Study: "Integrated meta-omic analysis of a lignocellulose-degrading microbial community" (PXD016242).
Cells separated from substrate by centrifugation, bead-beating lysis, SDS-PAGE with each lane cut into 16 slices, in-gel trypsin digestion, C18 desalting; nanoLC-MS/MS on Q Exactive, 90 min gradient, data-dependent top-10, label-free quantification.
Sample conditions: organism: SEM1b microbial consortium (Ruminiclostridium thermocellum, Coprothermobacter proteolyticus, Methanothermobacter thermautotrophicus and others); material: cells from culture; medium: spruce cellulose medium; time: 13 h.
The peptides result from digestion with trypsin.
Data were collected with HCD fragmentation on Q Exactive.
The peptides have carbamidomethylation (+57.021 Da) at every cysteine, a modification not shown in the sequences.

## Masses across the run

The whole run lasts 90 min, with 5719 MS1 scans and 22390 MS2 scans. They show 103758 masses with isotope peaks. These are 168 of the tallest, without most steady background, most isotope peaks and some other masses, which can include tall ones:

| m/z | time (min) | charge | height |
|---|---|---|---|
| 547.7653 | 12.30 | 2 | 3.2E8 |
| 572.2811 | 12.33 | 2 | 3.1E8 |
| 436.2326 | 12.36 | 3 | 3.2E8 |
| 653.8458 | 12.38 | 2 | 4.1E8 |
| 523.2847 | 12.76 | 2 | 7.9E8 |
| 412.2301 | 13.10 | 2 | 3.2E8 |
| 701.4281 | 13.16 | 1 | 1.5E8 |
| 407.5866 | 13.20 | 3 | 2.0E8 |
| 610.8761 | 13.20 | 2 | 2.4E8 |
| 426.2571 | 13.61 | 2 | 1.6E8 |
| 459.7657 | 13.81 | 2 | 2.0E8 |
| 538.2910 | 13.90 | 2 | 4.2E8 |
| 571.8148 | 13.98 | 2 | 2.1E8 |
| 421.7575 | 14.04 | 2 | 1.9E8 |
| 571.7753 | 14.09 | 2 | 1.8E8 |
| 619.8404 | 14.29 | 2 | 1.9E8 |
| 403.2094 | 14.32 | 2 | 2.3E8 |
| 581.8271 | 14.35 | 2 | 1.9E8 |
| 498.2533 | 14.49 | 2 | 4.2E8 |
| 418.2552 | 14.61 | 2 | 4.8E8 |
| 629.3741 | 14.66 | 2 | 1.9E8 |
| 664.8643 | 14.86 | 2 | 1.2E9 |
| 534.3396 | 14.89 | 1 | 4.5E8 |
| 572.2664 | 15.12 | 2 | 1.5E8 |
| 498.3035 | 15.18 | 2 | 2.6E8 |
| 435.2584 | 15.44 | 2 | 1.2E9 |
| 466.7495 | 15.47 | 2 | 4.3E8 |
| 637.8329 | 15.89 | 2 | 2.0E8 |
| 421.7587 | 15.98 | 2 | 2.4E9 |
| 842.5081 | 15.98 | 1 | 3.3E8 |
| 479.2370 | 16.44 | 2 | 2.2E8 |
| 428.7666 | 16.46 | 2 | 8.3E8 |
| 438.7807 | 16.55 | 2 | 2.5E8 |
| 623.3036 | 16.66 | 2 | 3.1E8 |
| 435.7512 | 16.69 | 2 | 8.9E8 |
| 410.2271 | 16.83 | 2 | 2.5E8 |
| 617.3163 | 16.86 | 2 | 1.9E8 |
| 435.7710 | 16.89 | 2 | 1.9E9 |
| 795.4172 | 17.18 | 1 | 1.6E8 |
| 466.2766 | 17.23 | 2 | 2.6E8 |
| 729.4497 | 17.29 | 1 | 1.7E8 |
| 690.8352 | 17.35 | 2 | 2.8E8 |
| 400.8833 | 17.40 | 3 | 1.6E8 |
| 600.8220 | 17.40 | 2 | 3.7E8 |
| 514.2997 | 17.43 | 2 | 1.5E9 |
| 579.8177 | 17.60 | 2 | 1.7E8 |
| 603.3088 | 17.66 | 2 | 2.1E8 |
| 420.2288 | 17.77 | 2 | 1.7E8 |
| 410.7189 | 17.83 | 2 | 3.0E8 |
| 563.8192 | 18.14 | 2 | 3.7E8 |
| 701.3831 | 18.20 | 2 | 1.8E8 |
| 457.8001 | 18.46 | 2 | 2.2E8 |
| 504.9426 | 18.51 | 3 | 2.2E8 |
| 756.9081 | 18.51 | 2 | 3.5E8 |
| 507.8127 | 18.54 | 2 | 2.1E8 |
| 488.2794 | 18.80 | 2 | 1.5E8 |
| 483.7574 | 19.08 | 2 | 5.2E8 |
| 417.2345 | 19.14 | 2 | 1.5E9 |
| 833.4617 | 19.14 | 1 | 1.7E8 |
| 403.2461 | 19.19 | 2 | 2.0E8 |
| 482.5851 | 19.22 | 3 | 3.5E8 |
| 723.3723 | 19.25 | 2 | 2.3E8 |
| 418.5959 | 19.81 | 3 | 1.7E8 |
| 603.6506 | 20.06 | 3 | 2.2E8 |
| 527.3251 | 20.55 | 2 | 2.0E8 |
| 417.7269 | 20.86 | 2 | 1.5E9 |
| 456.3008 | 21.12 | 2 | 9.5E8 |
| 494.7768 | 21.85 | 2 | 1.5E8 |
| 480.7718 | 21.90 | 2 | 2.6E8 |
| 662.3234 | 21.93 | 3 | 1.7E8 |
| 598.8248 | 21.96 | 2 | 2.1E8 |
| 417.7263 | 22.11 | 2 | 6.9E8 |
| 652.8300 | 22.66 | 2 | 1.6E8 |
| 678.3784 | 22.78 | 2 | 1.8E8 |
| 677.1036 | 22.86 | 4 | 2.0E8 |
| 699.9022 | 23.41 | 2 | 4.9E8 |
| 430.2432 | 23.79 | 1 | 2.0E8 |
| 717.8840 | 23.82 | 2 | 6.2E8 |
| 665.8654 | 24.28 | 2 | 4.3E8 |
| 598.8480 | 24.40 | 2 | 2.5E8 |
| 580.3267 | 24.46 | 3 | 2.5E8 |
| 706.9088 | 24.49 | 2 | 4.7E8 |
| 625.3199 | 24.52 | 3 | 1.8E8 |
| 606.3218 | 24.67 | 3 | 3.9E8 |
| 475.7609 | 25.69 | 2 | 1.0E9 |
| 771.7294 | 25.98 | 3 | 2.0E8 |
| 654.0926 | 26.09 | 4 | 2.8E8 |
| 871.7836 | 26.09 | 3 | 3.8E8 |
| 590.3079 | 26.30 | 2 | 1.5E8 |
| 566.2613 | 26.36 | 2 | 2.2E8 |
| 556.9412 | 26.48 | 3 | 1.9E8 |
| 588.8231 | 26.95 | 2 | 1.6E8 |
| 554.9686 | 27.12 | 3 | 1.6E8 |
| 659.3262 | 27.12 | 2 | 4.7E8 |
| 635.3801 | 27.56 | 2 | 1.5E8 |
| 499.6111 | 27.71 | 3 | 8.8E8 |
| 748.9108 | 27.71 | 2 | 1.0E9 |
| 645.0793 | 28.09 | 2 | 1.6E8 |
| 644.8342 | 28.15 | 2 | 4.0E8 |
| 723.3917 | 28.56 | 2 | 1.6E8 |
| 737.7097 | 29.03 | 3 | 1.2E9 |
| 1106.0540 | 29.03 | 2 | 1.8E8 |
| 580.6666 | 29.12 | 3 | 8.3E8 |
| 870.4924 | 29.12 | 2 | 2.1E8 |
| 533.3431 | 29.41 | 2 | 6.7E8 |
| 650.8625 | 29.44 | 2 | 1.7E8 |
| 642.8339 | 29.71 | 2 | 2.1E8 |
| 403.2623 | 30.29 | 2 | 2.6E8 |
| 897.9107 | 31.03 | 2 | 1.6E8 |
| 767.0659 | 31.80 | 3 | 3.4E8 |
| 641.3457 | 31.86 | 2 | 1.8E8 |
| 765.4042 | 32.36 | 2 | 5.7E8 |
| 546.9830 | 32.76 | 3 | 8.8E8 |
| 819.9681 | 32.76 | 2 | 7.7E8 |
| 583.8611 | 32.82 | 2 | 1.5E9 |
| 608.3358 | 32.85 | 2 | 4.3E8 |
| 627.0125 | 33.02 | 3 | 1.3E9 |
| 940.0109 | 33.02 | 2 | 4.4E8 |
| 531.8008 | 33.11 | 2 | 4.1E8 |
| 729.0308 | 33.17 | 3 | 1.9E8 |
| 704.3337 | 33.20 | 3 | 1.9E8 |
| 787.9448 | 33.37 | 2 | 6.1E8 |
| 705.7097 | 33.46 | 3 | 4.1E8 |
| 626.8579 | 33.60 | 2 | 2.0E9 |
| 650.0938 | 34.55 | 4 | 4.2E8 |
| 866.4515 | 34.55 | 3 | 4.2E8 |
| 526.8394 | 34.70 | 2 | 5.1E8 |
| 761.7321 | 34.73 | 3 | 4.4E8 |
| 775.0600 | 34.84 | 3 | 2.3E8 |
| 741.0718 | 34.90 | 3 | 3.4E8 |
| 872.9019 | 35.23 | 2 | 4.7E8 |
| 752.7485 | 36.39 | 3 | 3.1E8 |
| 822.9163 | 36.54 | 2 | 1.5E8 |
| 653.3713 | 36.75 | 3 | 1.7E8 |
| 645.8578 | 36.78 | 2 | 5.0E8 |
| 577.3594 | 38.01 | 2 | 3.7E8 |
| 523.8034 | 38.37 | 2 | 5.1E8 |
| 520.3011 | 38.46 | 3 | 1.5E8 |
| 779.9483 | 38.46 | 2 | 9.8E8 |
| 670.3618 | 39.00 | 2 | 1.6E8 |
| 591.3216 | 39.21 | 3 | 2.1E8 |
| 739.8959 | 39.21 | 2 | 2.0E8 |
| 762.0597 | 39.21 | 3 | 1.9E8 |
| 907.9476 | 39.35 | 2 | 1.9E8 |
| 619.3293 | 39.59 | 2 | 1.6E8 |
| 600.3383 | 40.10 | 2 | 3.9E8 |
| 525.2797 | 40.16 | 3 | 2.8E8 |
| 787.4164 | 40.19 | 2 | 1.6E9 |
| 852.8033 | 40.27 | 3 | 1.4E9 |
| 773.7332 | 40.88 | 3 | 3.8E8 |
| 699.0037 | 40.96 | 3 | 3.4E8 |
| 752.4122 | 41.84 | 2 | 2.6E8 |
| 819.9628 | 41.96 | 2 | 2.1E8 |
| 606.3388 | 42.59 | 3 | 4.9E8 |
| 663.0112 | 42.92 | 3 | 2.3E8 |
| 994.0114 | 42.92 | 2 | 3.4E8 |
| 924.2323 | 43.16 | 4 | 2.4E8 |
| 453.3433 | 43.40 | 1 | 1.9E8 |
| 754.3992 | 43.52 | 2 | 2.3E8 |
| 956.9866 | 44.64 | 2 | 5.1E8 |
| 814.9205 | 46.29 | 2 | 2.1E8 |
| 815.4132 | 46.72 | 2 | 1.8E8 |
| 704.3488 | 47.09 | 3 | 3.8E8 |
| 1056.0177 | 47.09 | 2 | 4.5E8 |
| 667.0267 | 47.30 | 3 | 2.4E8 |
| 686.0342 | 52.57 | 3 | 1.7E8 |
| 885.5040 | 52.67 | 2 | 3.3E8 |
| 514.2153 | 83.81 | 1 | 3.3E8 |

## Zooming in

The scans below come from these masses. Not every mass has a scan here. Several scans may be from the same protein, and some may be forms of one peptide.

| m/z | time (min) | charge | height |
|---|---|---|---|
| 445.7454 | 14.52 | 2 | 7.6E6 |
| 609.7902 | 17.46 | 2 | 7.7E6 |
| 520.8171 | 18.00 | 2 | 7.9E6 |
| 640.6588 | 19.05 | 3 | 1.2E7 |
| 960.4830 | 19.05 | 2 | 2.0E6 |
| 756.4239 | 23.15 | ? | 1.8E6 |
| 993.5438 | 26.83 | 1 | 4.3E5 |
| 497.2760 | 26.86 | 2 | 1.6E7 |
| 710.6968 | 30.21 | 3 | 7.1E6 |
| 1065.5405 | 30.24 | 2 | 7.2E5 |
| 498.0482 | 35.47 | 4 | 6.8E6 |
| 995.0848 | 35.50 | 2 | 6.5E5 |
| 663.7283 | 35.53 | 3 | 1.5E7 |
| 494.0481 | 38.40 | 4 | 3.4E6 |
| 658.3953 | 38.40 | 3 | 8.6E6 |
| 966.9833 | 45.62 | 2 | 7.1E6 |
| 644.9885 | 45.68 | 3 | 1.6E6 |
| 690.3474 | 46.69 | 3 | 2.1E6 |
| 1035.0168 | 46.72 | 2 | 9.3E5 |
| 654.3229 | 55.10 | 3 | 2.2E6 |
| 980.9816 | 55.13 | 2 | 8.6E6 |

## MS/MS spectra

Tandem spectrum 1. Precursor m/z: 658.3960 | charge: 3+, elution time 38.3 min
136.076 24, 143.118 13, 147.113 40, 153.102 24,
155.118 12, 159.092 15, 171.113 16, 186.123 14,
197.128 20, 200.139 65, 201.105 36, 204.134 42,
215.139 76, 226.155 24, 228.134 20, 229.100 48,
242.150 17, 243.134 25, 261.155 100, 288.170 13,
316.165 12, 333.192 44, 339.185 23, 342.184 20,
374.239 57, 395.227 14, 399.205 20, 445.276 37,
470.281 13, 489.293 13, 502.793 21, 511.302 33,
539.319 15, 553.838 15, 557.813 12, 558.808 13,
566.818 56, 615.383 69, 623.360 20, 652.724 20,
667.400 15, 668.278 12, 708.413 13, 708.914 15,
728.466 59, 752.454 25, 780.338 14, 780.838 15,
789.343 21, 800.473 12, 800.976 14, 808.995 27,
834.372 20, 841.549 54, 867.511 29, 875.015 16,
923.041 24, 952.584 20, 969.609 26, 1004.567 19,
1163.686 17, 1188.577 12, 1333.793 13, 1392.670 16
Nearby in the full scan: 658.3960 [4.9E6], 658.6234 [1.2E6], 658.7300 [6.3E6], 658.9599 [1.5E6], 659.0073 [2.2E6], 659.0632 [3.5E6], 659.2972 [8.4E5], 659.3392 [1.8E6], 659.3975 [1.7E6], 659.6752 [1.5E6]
Proposed sequence: KPMLGIGLGHQLLGLALGGK
Probability: 0.99
Runners-up: nothing close
From: Carbamoyl phosphate synthase small chain (carA, A3DGK9, Acetivibrio thermocellus)
Matched peaks: 143.118 LG-CO internal, 147.113 y1, 171.113 LG internal, 186.123 y2-H2O, 201.105 PM-CO internal, 204.134 y2, 226.155 b2, 228.134 GIG internal, 229.100 PM internal, 242.150 QL internal, 261.155 y3, 339.185 b3-H2O, 342.184 PML internal, 374.239 y4, 399.205 PMLG internal, 445.276 y5, 470.281 b4, 502.793 b10++, 553.838 y11++, 557.813 b11-H2O++, 566.818 b11++, 615.383 y7, 623.360 b12++, 652.724 precursor-NH3+++, 667.400 y14++, 708.413 b14++, 708.914 b14++ 13C, 728.466 y8, 752.454 y16++, 800.473 b16++, 800.976 b16++ 13C, 808.995 y17++, 841.549 y9, 867.511 b9, 923.041 y19++, 952.584 y10-NH3, 969.609 y10, 1004.567 b10, 1163.686 y12, 1333.793 y14

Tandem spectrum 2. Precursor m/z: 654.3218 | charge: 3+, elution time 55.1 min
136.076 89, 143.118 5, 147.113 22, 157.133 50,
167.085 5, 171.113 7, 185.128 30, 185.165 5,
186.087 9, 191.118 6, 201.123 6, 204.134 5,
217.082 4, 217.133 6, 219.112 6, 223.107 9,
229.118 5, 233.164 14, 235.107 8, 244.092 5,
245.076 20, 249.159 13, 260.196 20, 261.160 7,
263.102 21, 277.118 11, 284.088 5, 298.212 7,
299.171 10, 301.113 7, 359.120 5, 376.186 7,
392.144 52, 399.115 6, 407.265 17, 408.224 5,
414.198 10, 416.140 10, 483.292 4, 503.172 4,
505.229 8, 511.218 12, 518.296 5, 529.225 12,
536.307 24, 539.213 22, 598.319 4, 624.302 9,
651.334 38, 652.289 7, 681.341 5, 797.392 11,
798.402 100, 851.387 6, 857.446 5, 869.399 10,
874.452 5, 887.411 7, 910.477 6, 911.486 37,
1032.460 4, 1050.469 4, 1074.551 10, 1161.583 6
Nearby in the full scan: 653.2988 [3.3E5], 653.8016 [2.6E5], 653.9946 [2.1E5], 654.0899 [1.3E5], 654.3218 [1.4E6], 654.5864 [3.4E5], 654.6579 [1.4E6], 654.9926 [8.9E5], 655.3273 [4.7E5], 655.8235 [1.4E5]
Proposed sequence: AILGQDDSSYIFDEFIK
Probability: 0.99
Runners-up: nothing close
From: Carbamoyl phosphate synthase small chain (carA, A3DGK9, Acetivibrio thermocellus)
Matched peaks: 136.076 imm(Y), 143.118 LG-CO internal, 147.113 y1, 157.133 a2, 171.113 LG internal, 185.128 b2, 186.087 GQ internal, 204.134 y3++, 217.082 DE-CO internal, 233.164 IF-CO internal, 235.107 FD-CO internal, 244.092 QD internal, 245.076 DE internal, 260.196 y2, 261.160 IF internal, 263.102 FD internal, 277.118 EF internal, 298.212 b3, 299.171 LGQ internal, 301.113 GQD internal, 359.120 QDD internal, 376.186 IFD internal, 392.144 FDE internal, 407.265 y3, 414.198 LGQD internal, 416.140 GQDD internal, 483.292 b5, 505.229 IFDE internal, 518.296 y4-H2O, 536.307 y4, 539.213 FDEF internal, 598.319 b6, 651.334 y5, 798.402 y6, 869.399 b9-H2O, 887.411 b9, 911.486 y7, 1032.460 b10-H2O, 1050.469 b10, 1074.551 y8, 1161.583 y9

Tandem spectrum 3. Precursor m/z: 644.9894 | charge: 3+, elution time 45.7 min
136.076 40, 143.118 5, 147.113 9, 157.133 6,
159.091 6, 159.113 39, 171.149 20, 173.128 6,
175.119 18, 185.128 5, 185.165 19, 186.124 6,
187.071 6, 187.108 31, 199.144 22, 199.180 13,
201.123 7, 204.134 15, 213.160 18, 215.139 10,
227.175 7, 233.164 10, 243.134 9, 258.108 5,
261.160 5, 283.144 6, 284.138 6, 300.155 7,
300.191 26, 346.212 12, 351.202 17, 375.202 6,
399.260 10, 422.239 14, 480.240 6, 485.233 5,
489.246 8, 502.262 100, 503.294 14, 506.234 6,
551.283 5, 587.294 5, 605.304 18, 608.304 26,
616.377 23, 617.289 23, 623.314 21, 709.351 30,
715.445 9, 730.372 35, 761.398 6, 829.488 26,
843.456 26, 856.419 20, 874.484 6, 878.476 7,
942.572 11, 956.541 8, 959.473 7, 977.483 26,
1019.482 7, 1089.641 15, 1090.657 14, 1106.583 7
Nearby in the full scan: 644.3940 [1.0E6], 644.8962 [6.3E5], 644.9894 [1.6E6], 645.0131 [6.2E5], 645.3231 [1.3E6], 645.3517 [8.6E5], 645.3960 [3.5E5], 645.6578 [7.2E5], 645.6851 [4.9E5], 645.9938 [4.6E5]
Proposed sequence: SVLVLEDGTYFTGEAFGK
Probability: 0.99
Runners-up: nothing close
From: Carbamoyl phosphate synthase small chain (carA, A3DGK9, Acetivibrio thermocellus)
Matched peaks: 136.076 imm(Y), 147.113 y1, 159.113 a2, 186.124 y2-H2O, 187.108 b2, 204.134 y2, 258.108 GEA internal, 300.191 b3, 351.202 y3, 399.260 b4, 422.239 y4, 551.283 y5, 608.304 y6, 709.351 y7, 856.419 y8, 1019.482 y9

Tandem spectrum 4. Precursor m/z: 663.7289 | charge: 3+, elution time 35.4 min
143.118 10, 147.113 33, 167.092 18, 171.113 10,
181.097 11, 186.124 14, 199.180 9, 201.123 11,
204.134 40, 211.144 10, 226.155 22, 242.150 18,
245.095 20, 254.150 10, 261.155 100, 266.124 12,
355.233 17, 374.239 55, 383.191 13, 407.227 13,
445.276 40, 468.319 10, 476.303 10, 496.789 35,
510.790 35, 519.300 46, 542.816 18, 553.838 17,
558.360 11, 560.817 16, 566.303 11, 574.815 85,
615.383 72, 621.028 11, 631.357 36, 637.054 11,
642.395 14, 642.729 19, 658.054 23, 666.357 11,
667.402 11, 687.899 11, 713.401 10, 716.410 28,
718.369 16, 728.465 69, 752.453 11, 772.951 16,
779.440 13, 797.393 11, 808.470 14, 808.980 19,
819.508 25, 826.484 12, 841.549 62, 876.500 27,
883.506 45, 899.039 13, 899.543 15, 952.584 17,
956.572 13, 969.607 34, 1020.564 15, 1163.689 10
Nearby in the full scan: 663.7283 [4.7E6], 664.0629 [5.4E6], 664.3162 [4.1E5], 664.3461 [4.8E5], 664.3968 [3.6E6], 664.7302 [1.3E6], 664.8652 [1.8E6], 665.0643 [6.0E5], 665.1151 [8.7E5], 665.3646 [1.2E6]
Relative to scan 1, this peptide measures about 16.00 Da heavier. Recurring here: that scan's y7, y8, y9, y10, y11++, y12, y14++ and y16++. Moved by the same mass, divided by the ion's charge: scan 1's b9 to 883.506, b10 to 1020.564, b10++ to 510.790, b11++ to 574.815, b12++ to 631.357.
Proposed sequence: KPM(ox)LGIGLGHQLLGLALGGK
Probability: 0.99
Runners-up: nothing close
From: Carbamoyl phosphate synthase small chain (carA, A3DGK9, Acetivibrio thermocellus)
Matched peaks: 143.118 LG-CO internal, 147.113 y1, 171.113 LG internal, 186.124 y2-H2O, 204.134 y2, 226.155 b2, 242.150 QL internal, 245.095 PM(ox) internal, 261.155 y3, 266.124 HQ internal, 355.233 QLL internal, 374.239 y4, 445.276 y5, 510.790 b10++, 553.838 y11++, 558.360 y6, 566.303 b11-NH3++, 574.815 b11++, 615.383 y7, 621.028 y19+++, 631.357 b12++, 642.395 precursor-CH4SO+++, 642.729 precursor-CH4SO+++ 13C, 658.054 precursor-NH3+++, 667.402 y14++, 687.899 b13++, 713.401 b7, 716.410 b14++, 728.465 y8, 752.453 y16++, 772.951 b15++, 808.470 b16++, 819.508 b9-CH4SO, 826.484 b8, 841.549 y9, 883.506 b9, 952.584 y10-NH3, 956.572 b10-CH4SO, 969.607 y10, 1020.564 b10, 1163.689 y12

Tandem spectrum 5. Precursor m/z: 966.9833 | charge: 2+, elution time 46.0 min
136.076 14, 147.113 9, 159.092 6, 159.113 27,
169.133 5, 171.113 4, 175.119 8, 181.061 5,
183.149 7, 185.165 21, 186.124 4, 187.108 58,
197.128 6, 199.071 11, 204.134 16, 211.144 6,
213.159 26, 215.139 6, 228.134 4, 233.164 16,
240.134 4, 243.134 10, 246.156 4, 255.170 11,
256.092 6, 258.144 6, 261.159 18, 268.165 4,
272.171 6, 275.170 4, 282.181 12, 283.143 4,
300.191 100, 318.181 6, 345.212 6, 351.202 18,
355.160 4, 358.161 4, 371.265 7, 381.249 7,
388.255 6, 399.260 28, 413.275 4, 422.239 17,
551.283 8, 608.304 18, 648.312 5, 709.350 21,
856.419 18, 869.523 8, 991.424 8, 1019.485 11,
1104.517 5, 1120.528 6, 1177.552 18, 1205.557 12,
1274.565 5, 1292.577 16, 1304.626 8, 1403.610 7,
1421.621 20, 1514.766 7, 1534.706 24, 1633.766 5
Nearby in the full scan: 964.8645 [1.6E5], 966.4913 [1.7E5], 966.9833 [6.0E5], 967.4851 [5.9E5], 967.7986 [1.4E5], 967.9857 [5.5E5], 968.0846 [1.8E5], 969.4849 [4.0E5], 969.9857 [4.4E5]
Same neutral mass as scan 3, at another charge and at about the same time. The peaks in common include scan 3's y2, y3, y4, y5, y6, y7, y8 and y9.
Proposed sequence: SVLVLEDGTYFTGEAFGK
Probability: 0.99
Runners-up: nothing close
From: Carbamoyl phosphate synthase small chain (carA, A3DGK9, Acetivibrio thermocellus)
Matched peaks: 136.076 imm(Y), 147.113 y1, 159.113 a2, 185.165 VL-CO internal, 186.124 y2-H2O, 187.108 b2, 204.134 y2, 213.159 VL internal, 215.139 LE-CO internal, 243.134 LE internal, 282.181 b3-H2O, 300.191 b3, 351.202 y3, 358.161 LED internal, 371.265 a4, 381.249 b4-H2O, 399.260 b4, 422.239 y4, 551.283 y5, 608.304 y6, 709.350 y7, 856.419 y8, 1019.485 y9, 1120.528 y10, 1177.552 y11, 1274.565 y12-H2O, 1292.577 y12, 1403.610 y13-H2O, 1421.621 y13, 1534.706 y14, 1633.766 y15

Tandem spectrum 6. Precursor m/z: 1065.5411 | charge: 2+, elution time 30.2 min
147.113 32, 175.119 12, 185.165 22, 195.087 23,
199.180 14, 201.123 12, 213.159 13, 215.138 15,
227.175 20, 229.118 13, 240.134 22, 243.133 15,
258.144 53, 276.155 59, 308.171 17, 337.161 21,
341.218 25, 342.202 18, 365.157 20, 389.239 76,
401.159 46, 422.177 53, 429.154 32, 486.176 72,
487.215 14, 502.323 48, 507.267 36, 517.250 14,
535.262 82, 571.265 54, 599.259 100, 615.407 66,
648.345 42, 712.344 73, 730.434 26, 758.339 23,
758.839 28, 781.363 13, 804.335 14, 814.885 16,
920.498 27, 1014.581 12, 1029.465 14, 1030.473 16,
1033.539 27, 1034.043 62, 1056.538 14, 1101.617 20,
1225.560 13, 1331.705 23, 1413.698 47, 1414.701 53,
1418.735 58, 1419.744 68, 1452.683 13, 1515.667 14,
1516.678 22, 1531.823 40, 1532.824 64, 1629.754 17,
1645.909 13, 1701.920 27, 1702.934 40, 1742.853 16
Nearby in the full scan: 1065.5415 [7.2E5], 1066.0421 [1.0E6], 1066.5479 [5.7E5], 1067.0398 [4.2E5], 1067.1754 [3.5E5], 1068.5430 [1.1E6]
Proposed sequence: GSM(ox)HGIISTESGNIDLLLEK
Probability: 0.99
Runners-up: nothing close
From: Carbamoyl phosphate synthase small chain (carA, A3DGK9, Acetivibrio thermocellus)
Matched peaks: 147.113 y1, 195.087 HG internal, 199.180 II-CO internal, 201.123 IS internal, 215.138 LE-CO internal, 227.175 II internal, 229.118 ID internal, 243.133 LE internal, 258.144 y2-H2O, 276.155 y2, 308.171 HGI internal, 342.202 IDL internal, 365.157 b4-CH4SO, 389.239 y3, 401.159 a4, 422.177 b5-CH4SO, 429.154 b4, 486.176 b5, 502.323 y4, 535.262 b6-CH4SO, 571.265 a6, 599.259 b6, 615.407 y5, 648.345 b7-CH4SO, 712.344 b7, 730.434 y6, 758.339 b15++, 758.839 b15++ 13C, 781.363 b8-H2O, 814.885 b16++, 1014.581 y9, 1029.465 b10, 1030.473 b10 13C, 1033.539 precursor-CH4SO++, 1034.043 precursor-CH4SO++ 13C, 1056.538 precursor-H2O++, 1101.617 y10, 1331.705 y12, 1418.735 y13, 1419.744 y13 13C, 1515.667 b15, 1516.678 b15 13C, 1531.823 y14, 1532.824 y14 13C, 1701.920 y16, 1702.934 y16 13C

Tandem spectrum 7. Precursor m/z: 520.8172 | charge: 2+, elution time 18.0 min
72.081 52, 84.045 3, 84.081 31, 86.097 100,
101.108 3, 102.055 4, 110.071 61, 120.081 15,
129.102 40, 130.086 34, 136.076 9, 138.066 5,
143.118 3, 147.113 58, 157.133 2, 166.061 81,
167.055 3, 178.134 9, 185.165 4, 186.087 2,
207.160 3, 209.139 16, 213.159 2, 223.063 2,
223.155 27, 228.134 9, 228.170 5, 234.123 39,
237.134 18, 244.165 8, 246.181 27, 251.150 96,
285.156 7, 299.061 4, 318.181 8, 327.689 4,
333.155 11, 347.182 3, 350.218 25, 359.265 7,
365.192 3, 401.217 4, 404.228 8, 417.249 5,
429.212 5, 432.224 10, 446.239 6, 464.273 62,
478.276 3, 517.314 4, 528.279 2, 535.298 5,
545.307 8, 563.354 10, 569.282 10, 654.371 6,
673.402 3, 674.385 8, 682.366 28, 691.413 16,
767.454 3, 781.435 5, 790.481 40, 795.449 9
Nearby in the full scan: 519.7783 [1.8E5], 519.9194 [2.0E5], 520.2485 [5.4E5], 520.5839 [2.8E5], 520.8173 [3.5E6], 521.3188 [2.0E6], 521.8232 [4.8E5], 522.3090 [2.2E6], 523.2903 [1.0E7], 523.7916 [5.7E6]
Proposed sequence: IHVQGFIVK
Probability: 0.99
Runners-up: nothing close
From: Carbamoyl phosphate synthase small chain (carA, A3DGK9, Acetivibrio thermocellus)
Matched peaks: 72.081 imm(V), 84.045 imm(Q-NH3), 84.081 imm(K-NH3), 86.097 imm(L/I), 101.108 imm(K), 110.071 imm(H), 120.081 imm(F), 129.102 y1-H2O, 130.086 y1-NH3, 147.113 y1, 185.165 IV-CO internal, 186.087 QG internal, 209.139 HV-CO internal, 213.159 IV internal, 223.155 a2, 228.134 VQ internal, 228.170 y2-H2O, 237.134 HV internal, 246.181 y2, 251.150 b2, 285.156 VQG internal, 318.181 GFI internal, 333.155 QGF internal, 350.218 b3, 359.265 y3, 365.192 HVQ internal, 417.249 GFIV internal, 432.224 VQGF internal, 446.239 QGFI internal, 464.273 y8++, 478.276 b4, 535.298 b5, 563.354 y5, 654.371 a6, 674.385 y6-NH3, 682.366 b6, 691.413 y6, 767.454 a7, 790.481 y7, 795.449 b7

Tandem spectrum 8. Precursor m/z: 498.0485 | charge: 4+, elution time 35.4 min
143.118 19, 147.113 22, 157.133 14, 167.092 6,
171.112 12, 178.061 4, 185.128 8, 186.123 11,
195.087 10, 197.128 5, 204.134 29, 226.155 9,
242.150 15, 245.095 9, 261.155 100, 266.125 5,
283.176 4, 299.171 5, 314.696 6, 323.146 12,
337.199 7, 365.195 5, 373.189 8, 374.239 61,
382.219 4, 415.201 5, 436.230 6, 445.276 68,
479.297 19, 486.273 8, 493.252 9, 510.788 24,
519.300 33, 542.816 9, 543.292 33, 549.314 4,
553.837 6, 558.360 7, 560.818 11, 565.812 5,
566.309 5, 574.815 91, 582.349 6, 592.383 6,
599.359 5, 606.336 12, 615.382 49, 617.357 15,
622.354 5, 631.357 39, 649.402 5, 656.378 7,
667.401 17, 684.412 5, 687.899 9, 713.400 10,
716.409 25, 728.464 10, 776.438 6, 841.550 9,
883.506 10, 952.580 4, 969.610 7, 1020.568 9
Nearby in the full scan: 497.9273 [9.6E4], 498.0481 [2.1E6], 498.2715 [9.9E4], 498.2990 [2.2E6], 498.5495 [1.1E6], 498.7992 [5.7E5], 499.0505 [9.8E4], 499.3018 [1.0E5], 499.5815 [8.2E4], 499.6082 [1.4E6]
Same neutral mass as scan 4, at another charge and at about the same time. The peaks in common include scan 4's y5, y6, y7, y8, y9, y10, y11++ and y14++.
Proposed sequence: KPM(ox)LGIGLGHQLLGLALGGK
Probability: 0.99
Runners-up: nothing close
From: Carbamoyl phosphate synthase small chain (carA, A3DGK9, Acetivibrio thermocellus)
Matched peaks: 143.118 LG-CO internal, 147.113 y1, 157.133 LA-CO internal, 167.092 GH-CO internal, 171.112 LG internal, 185.128 LA internal, 186.123 y2-H2O, 195.087 GH internal, 204.134 y2, 226.155 b2, 242.150 QL internal, 245.095 PM(ox) internal, 261.155 y3, 266.125 HQ internal, 299.171 ALGG internal, 323.146 GHQ internal, 365.195 GLGH internal, 373.189 b3, 374.239 y4, 415.201 PM(ox)LG internal, 436.230 LGHQ internal, 445.276 y5, 479.297 b5-CH4SO, 486.273 b4, 510.788 b10++, 543.292 b5, 553.837 y11++, 558.360 y6, 565.812 b11-H2O++, 566.309 b11-H2O++ 13C, 574.815 b11++, 582.349 y12++, 592.383 b6-CH4SO, 615.382 y7, 622.354 b12-H2O++, 631.357 b12++, 649.402 b7-CH4SO, 656.378 b6, 667.401 y14++, 687.899 b13++, 713.400 b7, 716.409 b14++, 728.464 y8, 841.550 y9, 883.506 b9, 952.580 y10-NH3, 969.610 y10, 1020.568 b10

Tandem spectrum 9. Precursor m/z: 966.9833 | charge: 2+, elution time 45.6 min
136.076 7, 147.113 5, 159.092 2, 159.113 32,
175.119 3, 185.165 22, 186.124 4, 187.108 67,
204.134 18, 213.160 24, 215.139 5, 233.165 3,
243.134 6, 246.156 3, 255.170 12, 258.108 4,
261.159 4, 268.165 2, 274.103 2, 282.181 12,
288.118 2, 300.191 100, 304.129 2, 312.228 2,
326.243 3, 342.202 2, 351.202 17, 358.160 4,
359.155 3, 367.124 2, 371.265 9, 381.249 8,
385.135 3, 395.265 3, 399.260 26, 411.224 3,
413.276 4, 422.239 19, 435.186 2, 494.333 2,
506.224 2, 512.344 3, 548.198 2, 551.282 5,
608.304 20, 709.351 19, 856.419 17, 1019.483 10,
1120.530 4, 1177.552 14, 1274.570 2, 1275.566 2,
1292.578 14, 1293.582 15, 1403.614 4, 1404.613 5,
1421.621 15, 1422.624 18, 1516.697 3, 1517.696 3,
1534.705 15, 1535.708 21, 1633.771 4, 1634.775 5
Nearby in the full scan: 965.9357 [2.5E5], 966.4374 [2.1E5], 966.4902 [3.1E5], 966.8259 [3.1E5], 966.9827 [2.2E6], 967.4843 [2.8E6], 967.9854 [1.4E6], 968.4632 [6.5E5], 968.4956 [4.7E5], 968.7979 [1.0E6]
The same precursor as scan 5 and at about the same time. Recurring here: scan 5's y8, y9, y10, y11, y12, y13, y14 and y15.
Proposed sequence: SVLVLEDGTYFTGEAFGK
Probability: 0.99
Runners-up: nothing close
From: Carbamoyl phosphate synthase small chain (carA, A3DGK9, Acetivibrio thermocellus)
Matched peaks: 136.076 imm(Y), 147.113 y1, 159.113 a2, 185.165 VL-CO internal, 186.124 y2-H2O, 187.108 b2, 204.134 y2, 213.160 VL internal, 215.139 LE-CO internal, 243.134 LE internal, 258.108 GEA internal, 274.103 DGT internal, 282.181 b3-H2O, 288.118 TGE internal, 300.191 b3, 312.228 VLV internal, 326.243 LVL internal, 342.202 VLE internal, 351.202 y3, 358.160 LED internal, 359.155 TGEA internal, 371.265 a4, 381.249 b4-H2O, 399.260 b4, 422.239 y4, 435.186 FTGE internal, 494.333 b5-H2O, 512.344 b5, 551.282 y5, 608.304 y6, 709.351 y7, 856.419 y8, 1019.483 y9, 1120.530 y10, 1177.552 y11, 1274.570 y12-H2O, 1275.566 y12-H2O 13C, 1292.578 y12, 1293.582 y12 13C, 1403.614 y13-H2O, 1404.613 y13-H2O 13C, 1421.621 y13, 1422.624 y13 13C, 1516.697 y14-H2O, 1517.696 y14-H2O 13C, 1534.705 y14, 1535.708 y14 13C, 1633.771 y15, 1634.775 y15 13C

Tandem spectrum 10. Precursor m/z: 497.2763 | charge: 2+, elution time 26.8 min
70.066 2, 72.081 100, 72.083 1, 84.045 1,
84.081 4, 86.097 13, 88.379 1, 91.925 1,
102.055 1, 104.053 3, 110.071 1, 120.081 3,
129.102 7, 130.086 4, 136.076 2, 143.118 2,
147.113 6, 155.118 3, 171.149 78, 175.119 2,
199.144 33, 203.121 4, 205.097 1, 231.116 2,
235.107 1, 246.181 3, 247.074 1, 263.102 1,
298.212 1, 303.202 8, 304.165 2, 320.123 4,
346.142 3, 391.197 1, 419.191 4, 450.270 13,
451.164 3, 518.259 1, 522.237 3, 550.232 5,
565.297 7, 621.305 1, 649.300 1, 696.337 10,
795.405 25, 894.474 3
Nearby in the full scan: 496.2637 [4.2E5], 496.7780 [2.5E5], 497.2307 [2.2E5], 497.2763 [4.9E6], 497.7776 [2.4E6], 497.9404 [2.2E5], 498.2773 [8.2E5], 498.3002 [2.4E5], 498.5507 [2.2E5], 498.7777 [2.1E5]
Proposed sequence: VVVMDFGVK
Probability: 0.99
Runners-up: nothing close
From: Carbamoyl phosphate synthase small chain (carA, A3DGK9, Acetivibrio thermocellus)
Matched peaks: 72.081 imm(V), 84.081 imm(K-NH3), 104.053 imm(M), 120.081 imm(F), 129.102 y1-H2O, 130.086 y1-NH3, 147.113 y1, 171.149 a2, 199.144 b2, 203.121 VM-CO internal, 205.097 FG internal, 231.116 VM internal, 235.107 DF-CO internal, 246.181 y2, 247.074 MD internal, 263.102 DF internal, 298.212 b3, 303.202 y3, 304.165 FGV internal, 320.123 DFG internal, 346.142 VMD internal, 419.191 DFGV internal, 450.270 y4, 451.164 MDFG internal, 565.297 y5, 696.337 y6, 795.405 y7, 894.474 y8

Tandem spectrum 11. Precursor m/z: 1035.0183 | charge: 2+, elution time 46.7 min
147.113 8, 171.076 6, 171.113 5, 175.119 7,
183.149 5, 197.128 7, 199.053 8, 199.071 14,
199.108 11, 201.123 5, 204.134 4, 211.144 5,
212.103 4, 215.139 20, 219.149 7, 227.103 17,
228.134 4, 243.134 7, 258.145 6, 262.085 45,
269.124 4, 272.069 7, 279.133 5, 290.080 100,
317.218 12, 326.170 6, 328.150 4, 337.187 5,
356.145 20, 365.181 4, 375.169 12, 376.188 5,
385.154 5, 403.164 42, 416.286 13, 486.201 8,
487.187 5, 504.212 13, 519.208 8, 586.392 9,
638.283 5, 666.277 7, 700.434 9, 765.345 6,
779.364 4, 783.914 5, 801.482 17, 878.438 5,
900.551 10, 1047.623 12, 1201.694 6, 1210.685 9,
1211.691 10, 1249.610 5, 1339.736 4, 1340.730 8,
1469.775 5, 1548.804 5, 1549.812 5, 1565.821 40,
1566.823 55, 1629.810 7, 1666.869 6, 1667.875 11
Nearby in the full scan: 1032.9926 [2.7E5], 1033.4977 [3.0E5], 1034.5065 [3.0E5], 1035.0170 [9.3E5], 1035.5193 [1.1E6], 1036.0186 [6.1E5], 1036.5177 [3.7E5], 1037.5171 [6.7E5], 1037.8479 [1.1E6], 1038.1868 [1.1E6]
Proposed sequence: CEITPEEYFVTNGIVGIK
Probability: 0.99
Runners-up: nothing close
From: Carbamoyl phosphate synthase small chain (carA, A3DGK9, Acetivibrio thermocellus)
Matched peaks: 147.113 y1, 171.113 GI internal, 197.128 IT-H2O internal, 199.108 TP internal, 201.123 VT internal, 215.139 IT internal, 227.103 PE internal, 243.134 EI internal, 262.085 a2, 272.069 b2-H2O, 290.080 b2, 317.218 y3, 328.150 TPE internal, 356.145 PEE internal, 375.169 a3, 385.154 b3-H2O, 403.164 b3, 416.286 y4, 486.201 b4-H2O, 504.212 b4, 519.208 PEEY internal, 586.392 y6, 666.277 PEEYF internal, 700.434 y7, 765.345 PEEYFV internal, 801.482 y8, 900.551 y9, 1047.623 y10, 1210.685 y11, 1211.691 y11 13C, 1339.736 y12, 1548.804 y14-NH3, 1549.812 y14-NH3 13C, 1565.821 y14, 1566.823 y14 13C, 1666.869 y15, 1667.875 y15 13C

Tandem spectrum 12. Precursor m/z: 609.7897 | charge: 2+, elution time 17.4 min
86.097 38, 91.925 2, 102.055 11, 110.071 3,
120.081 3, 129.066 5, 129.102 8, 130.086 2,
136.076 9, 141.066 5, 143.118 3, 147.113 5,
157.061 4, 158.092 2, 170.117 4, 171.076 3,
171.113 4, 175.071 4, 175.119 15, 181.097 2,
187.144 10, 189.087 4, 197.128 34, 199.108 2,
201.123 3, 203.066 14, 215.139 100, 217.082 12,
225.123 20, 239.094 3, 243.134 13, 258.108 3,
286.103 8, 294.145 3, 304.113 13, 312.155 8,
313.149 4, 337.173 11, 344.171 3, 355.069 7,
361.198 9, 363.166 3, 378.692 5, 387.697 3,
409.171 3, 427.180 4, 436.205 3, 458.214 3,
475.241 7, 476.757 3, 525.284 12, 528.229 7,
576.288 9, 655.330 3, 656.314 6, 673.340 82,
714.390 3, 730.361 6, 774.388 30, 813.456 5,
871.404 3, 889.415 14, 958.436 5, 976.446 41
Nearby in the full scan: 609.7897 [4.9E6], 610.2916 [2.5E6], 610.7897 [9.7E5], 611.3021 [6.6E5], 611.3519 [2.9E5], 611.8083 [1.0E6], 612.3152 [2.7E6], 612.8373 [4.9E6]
Proposed sequence: ELSDTPTNWR
Probability: 0.99
Runners-up: nothing close
From: Carbamoyl phosphate synthase small chain (carA, A3DGK9, Acetivibrio thermocellus)
Matched peaks: 86.097 imm(L/I), 102.055 a1, 158.092 y1-NH3, 171.113 TP-CO internal, 175.071 SD-CO internal, 175.119 y1, 181.097 TP-H2O internal, 189.087 DT-CO internal, 199.108 TP internal, 201.123 LS internal, 203.066 SD internal, 215.139 a2, 217.082 DT internal, 225.123 b2-H2O, 243.134 b2, 286.103 SDT-H2O internal, 304.113 SDT internal, 312.155 b3-H2O, 313.149 PTN internal, 337.173 y5++, 344.171 y2-NH3, 361.198 y2, 378.692 y6-H2O++, 387.697 y6++, 427.180 b4-H2O, 436.205 y7-H2O++, 458.214 y3-NH3, 475.241 y3, 528.229 b5-H2O, 576.288 y4, 655.330 y5-H2O, 656.314 y5-NH3, 673.340 y5, 774.388 y6, 871.404 y7-H2O, 889.415 y7, 958.436 y8-H2O, 976.446 y8

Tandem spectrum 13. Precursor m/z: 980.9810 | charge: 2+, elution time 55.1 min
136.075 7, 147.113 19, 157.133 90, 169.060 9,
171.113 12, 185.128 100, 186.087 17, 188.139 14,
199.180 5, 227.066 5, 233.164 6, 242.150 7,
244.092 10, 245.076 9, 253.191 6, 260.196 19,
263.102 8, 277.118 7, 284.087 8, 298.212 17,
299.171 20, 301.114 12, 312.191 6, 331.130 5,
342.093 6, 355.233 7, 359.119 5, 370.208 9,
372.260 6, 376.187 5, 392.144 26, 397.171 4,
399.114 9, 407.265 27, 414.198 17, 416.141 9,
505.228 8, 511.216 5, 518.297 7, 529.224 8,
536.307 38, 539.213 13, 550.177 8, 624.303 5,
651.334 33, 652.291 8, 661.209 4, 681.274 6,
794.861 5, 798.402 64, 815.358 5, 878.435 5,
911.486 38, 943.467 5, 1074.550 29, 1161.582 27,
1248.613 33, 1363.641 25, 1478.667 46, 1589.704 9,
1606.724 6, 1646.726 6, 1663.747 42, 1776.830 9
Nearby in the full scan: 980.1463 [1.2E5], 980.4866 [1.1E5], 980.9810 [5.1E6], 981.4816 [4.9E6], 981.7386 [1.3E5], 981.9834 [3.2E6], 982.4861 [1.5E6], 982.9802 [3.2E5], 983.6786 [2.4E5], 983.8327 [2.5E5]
The same neutral mass as scan 2, at another charge and at about the same time. Recurring here: scan 2's y2, y3, y4, y5, y6, y7, y8 and y9.
Proposed sequence: AILGQDDSSYIFDEFIK
Probability: 0.99
Runners-up: nothing close
From: Carbamoyl phosphate synthase small chain (carA, A3DGK9, Acetivibrio thermocellus)
Matched peaks: 136.075 imm(Y), 147.113 y1, 157.133 a2, 171.113 LG internal, 185.128 b2, 186.087 GQ internal, 227.066 DE-H2O internal, 244.092 QD internal, 245.076 DE internal, 260.196 y2, 263.102 FD internal, 277.118 EF internal, 298.212 b3, 299.171 LGQ internal, 301.114 GQD internal, 355.233 b4, 359.119 QDD internal, 376.187 IFD internal, 392.144 FDE internal, 407.265 y3, 414.198 LGQD internal, 416.141 GQDD internal, 505.228 IFDE internal, 518.297 y4-H2O, 536.307 y4, 539.213 FDEF internal, 651.334 y5, 794.861 y13-H2O++, 798.402 y6, 911.486 y7, 1074.550 y8, 1161.582 y9, 1248.613 y10, 1363.641 y11, 1478.667 y12, 1589.704 y13-NH3, 1606.724 y13, 1646.726 y14-NH3, 1663.747 y14, 1776.830 y15

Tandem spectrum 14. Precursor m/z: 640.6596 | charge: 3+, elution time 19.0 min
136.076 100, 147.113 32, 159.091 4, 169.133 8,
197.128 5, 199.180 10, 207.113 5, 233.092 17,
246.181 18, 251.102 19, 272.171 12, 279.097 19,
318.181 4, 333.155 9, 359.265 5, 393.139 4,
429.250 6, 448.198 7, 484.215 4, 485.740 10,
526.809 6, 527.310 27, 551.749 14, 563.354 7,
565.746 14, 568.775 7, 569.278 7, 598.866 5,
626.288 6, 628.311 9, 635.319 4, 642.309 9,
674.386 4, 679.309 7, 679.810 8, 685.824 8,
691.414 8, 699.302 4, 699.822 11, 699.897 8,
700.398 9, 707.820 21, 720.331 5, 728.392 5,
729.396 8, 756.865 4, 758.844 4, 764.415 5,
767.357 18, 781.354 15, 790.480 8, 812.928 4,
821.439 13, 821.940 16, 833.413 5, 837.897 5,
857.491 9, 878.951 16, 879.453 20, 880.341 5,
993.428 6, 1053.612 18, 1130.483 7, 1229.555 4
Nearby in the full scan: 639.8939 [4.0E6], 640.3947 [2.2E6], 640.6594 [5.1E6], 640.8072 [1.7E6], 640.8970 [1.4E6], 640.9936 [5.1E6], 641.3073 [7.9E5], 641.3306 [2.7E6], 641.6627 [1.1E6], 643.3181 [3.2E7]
Relative to scan 7, this peptide measures about 879.34 Da heavier. Shared peaks include scan 7's y1, y2, y3, y5, y6 and y7. Shifted by that mass: scan 7's b2 to 1130.483 (b9 here), b3 to 1229.555 (b10 here).
Proposed sequence: YDNESDRIHVQGFIVK
Probability: 0.99
Runners-up: nothing close
From: Carbamoyl phosphate synthase small chain (carA, A3DGK9, Acetivibrio thermocellus)
Matched peaks: 136.076 imm(Y), 147.113 y1, 246.181 y2, 251.102 a2, 279.097 b2, 318.181 GFI internal, 333.155 QGF internal, 359.265 y3, 393.139 b3, 563.354 y5, 565.746 b9++, 598.866 y10++, 674.386 y6-NH3, 679.309 b11++, 679.810 b11++ 13C, 691.414 y6, 699.302 b12-NH3++, 699.897 y12++, 700.398 y12++ 13C, 707.820 b12++, 764.415 y13++, 781.354 b13++, 790.480 y7, 812.928 y14-NH3++, 821.439 y14++, 821.940 y14++ 13C, 837.897 b14++, 878.951 y15++, 879.453 y15++ 13C, 880.341 b7, 993.428 b8, 1130.483 b9, 1229.555 b10

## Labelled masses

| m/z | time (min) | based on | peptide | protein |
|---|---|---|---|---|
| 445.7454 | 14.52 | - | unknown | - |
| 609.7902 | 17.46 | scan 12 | ELSDTPTNWR | carA |
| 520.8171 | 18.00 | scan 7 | IHVQGFIVK | carA |
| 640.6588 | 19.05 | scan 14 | YDNESDRIHVQGFIVK | carA |
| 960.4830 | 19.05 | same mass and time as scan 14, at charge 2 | YDNESDRIHVQGFIVK | carA |
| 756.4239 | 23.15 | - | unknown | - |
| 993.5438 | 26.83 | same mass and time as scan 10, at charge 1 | VVVMDFGVK | carA |
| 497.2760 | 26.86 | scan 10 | VVVMDFGVK | carA |
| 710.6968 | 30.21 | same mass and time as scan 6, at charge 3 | GSM(ox)HGIISTESGNIDLLLEK | carA |
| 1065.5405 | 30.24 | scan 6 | GSM(ox)HGIISTESGNIDLLLEK | carA |
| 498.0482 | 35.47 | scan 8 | KPM(ox)LGIGLGHQLLGLALGGK | carA |
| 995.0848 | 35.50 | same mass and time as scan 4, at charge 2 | KPM(ox)LGIGLGHQLLGLALGGK | carA |
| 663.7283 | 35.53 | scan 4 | KPM(ox)LGIGLGHQLLGLALGGK | carA |
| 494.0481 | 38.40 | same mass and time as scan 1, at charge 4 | KPMLGIGLGHQLLGLALGGK | carA |
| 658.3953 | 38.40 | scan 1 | KPMLGIGLGHQLLGLALGGK | carA |
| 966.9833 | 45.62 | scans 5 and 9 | SVLVLEDGTYFTGEAFGK | carA |
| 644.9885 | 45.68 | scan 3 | SVLVLEDGTYFTGEAFGK | carA |
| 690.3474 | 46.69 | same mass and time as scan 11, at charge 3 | CEITPEEYFVTNGIVGIK | carA |
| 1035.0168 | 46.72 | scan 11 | CEITPEEYFVTNGIVGIK | carA |
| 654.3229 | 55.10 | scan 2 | AILGQDDSSYIFDEFIK | carA |
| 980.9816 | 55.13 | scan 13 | AILGQDDSSYIFDEFIK | carA |

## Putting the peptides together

- Scans 1, 2, 3, 4, 5, 6, 7, 8, 9, 10, 11, 12, 13 and 14: 9 peptides of Carbamoyl phosphate synthase small chain (carA, A3DGK9, Acetivibrio thermocellus). These scans cover residues 3-20, 66-109, 124-143, 173-181, 241-260 and 333-349 of its 354 residues.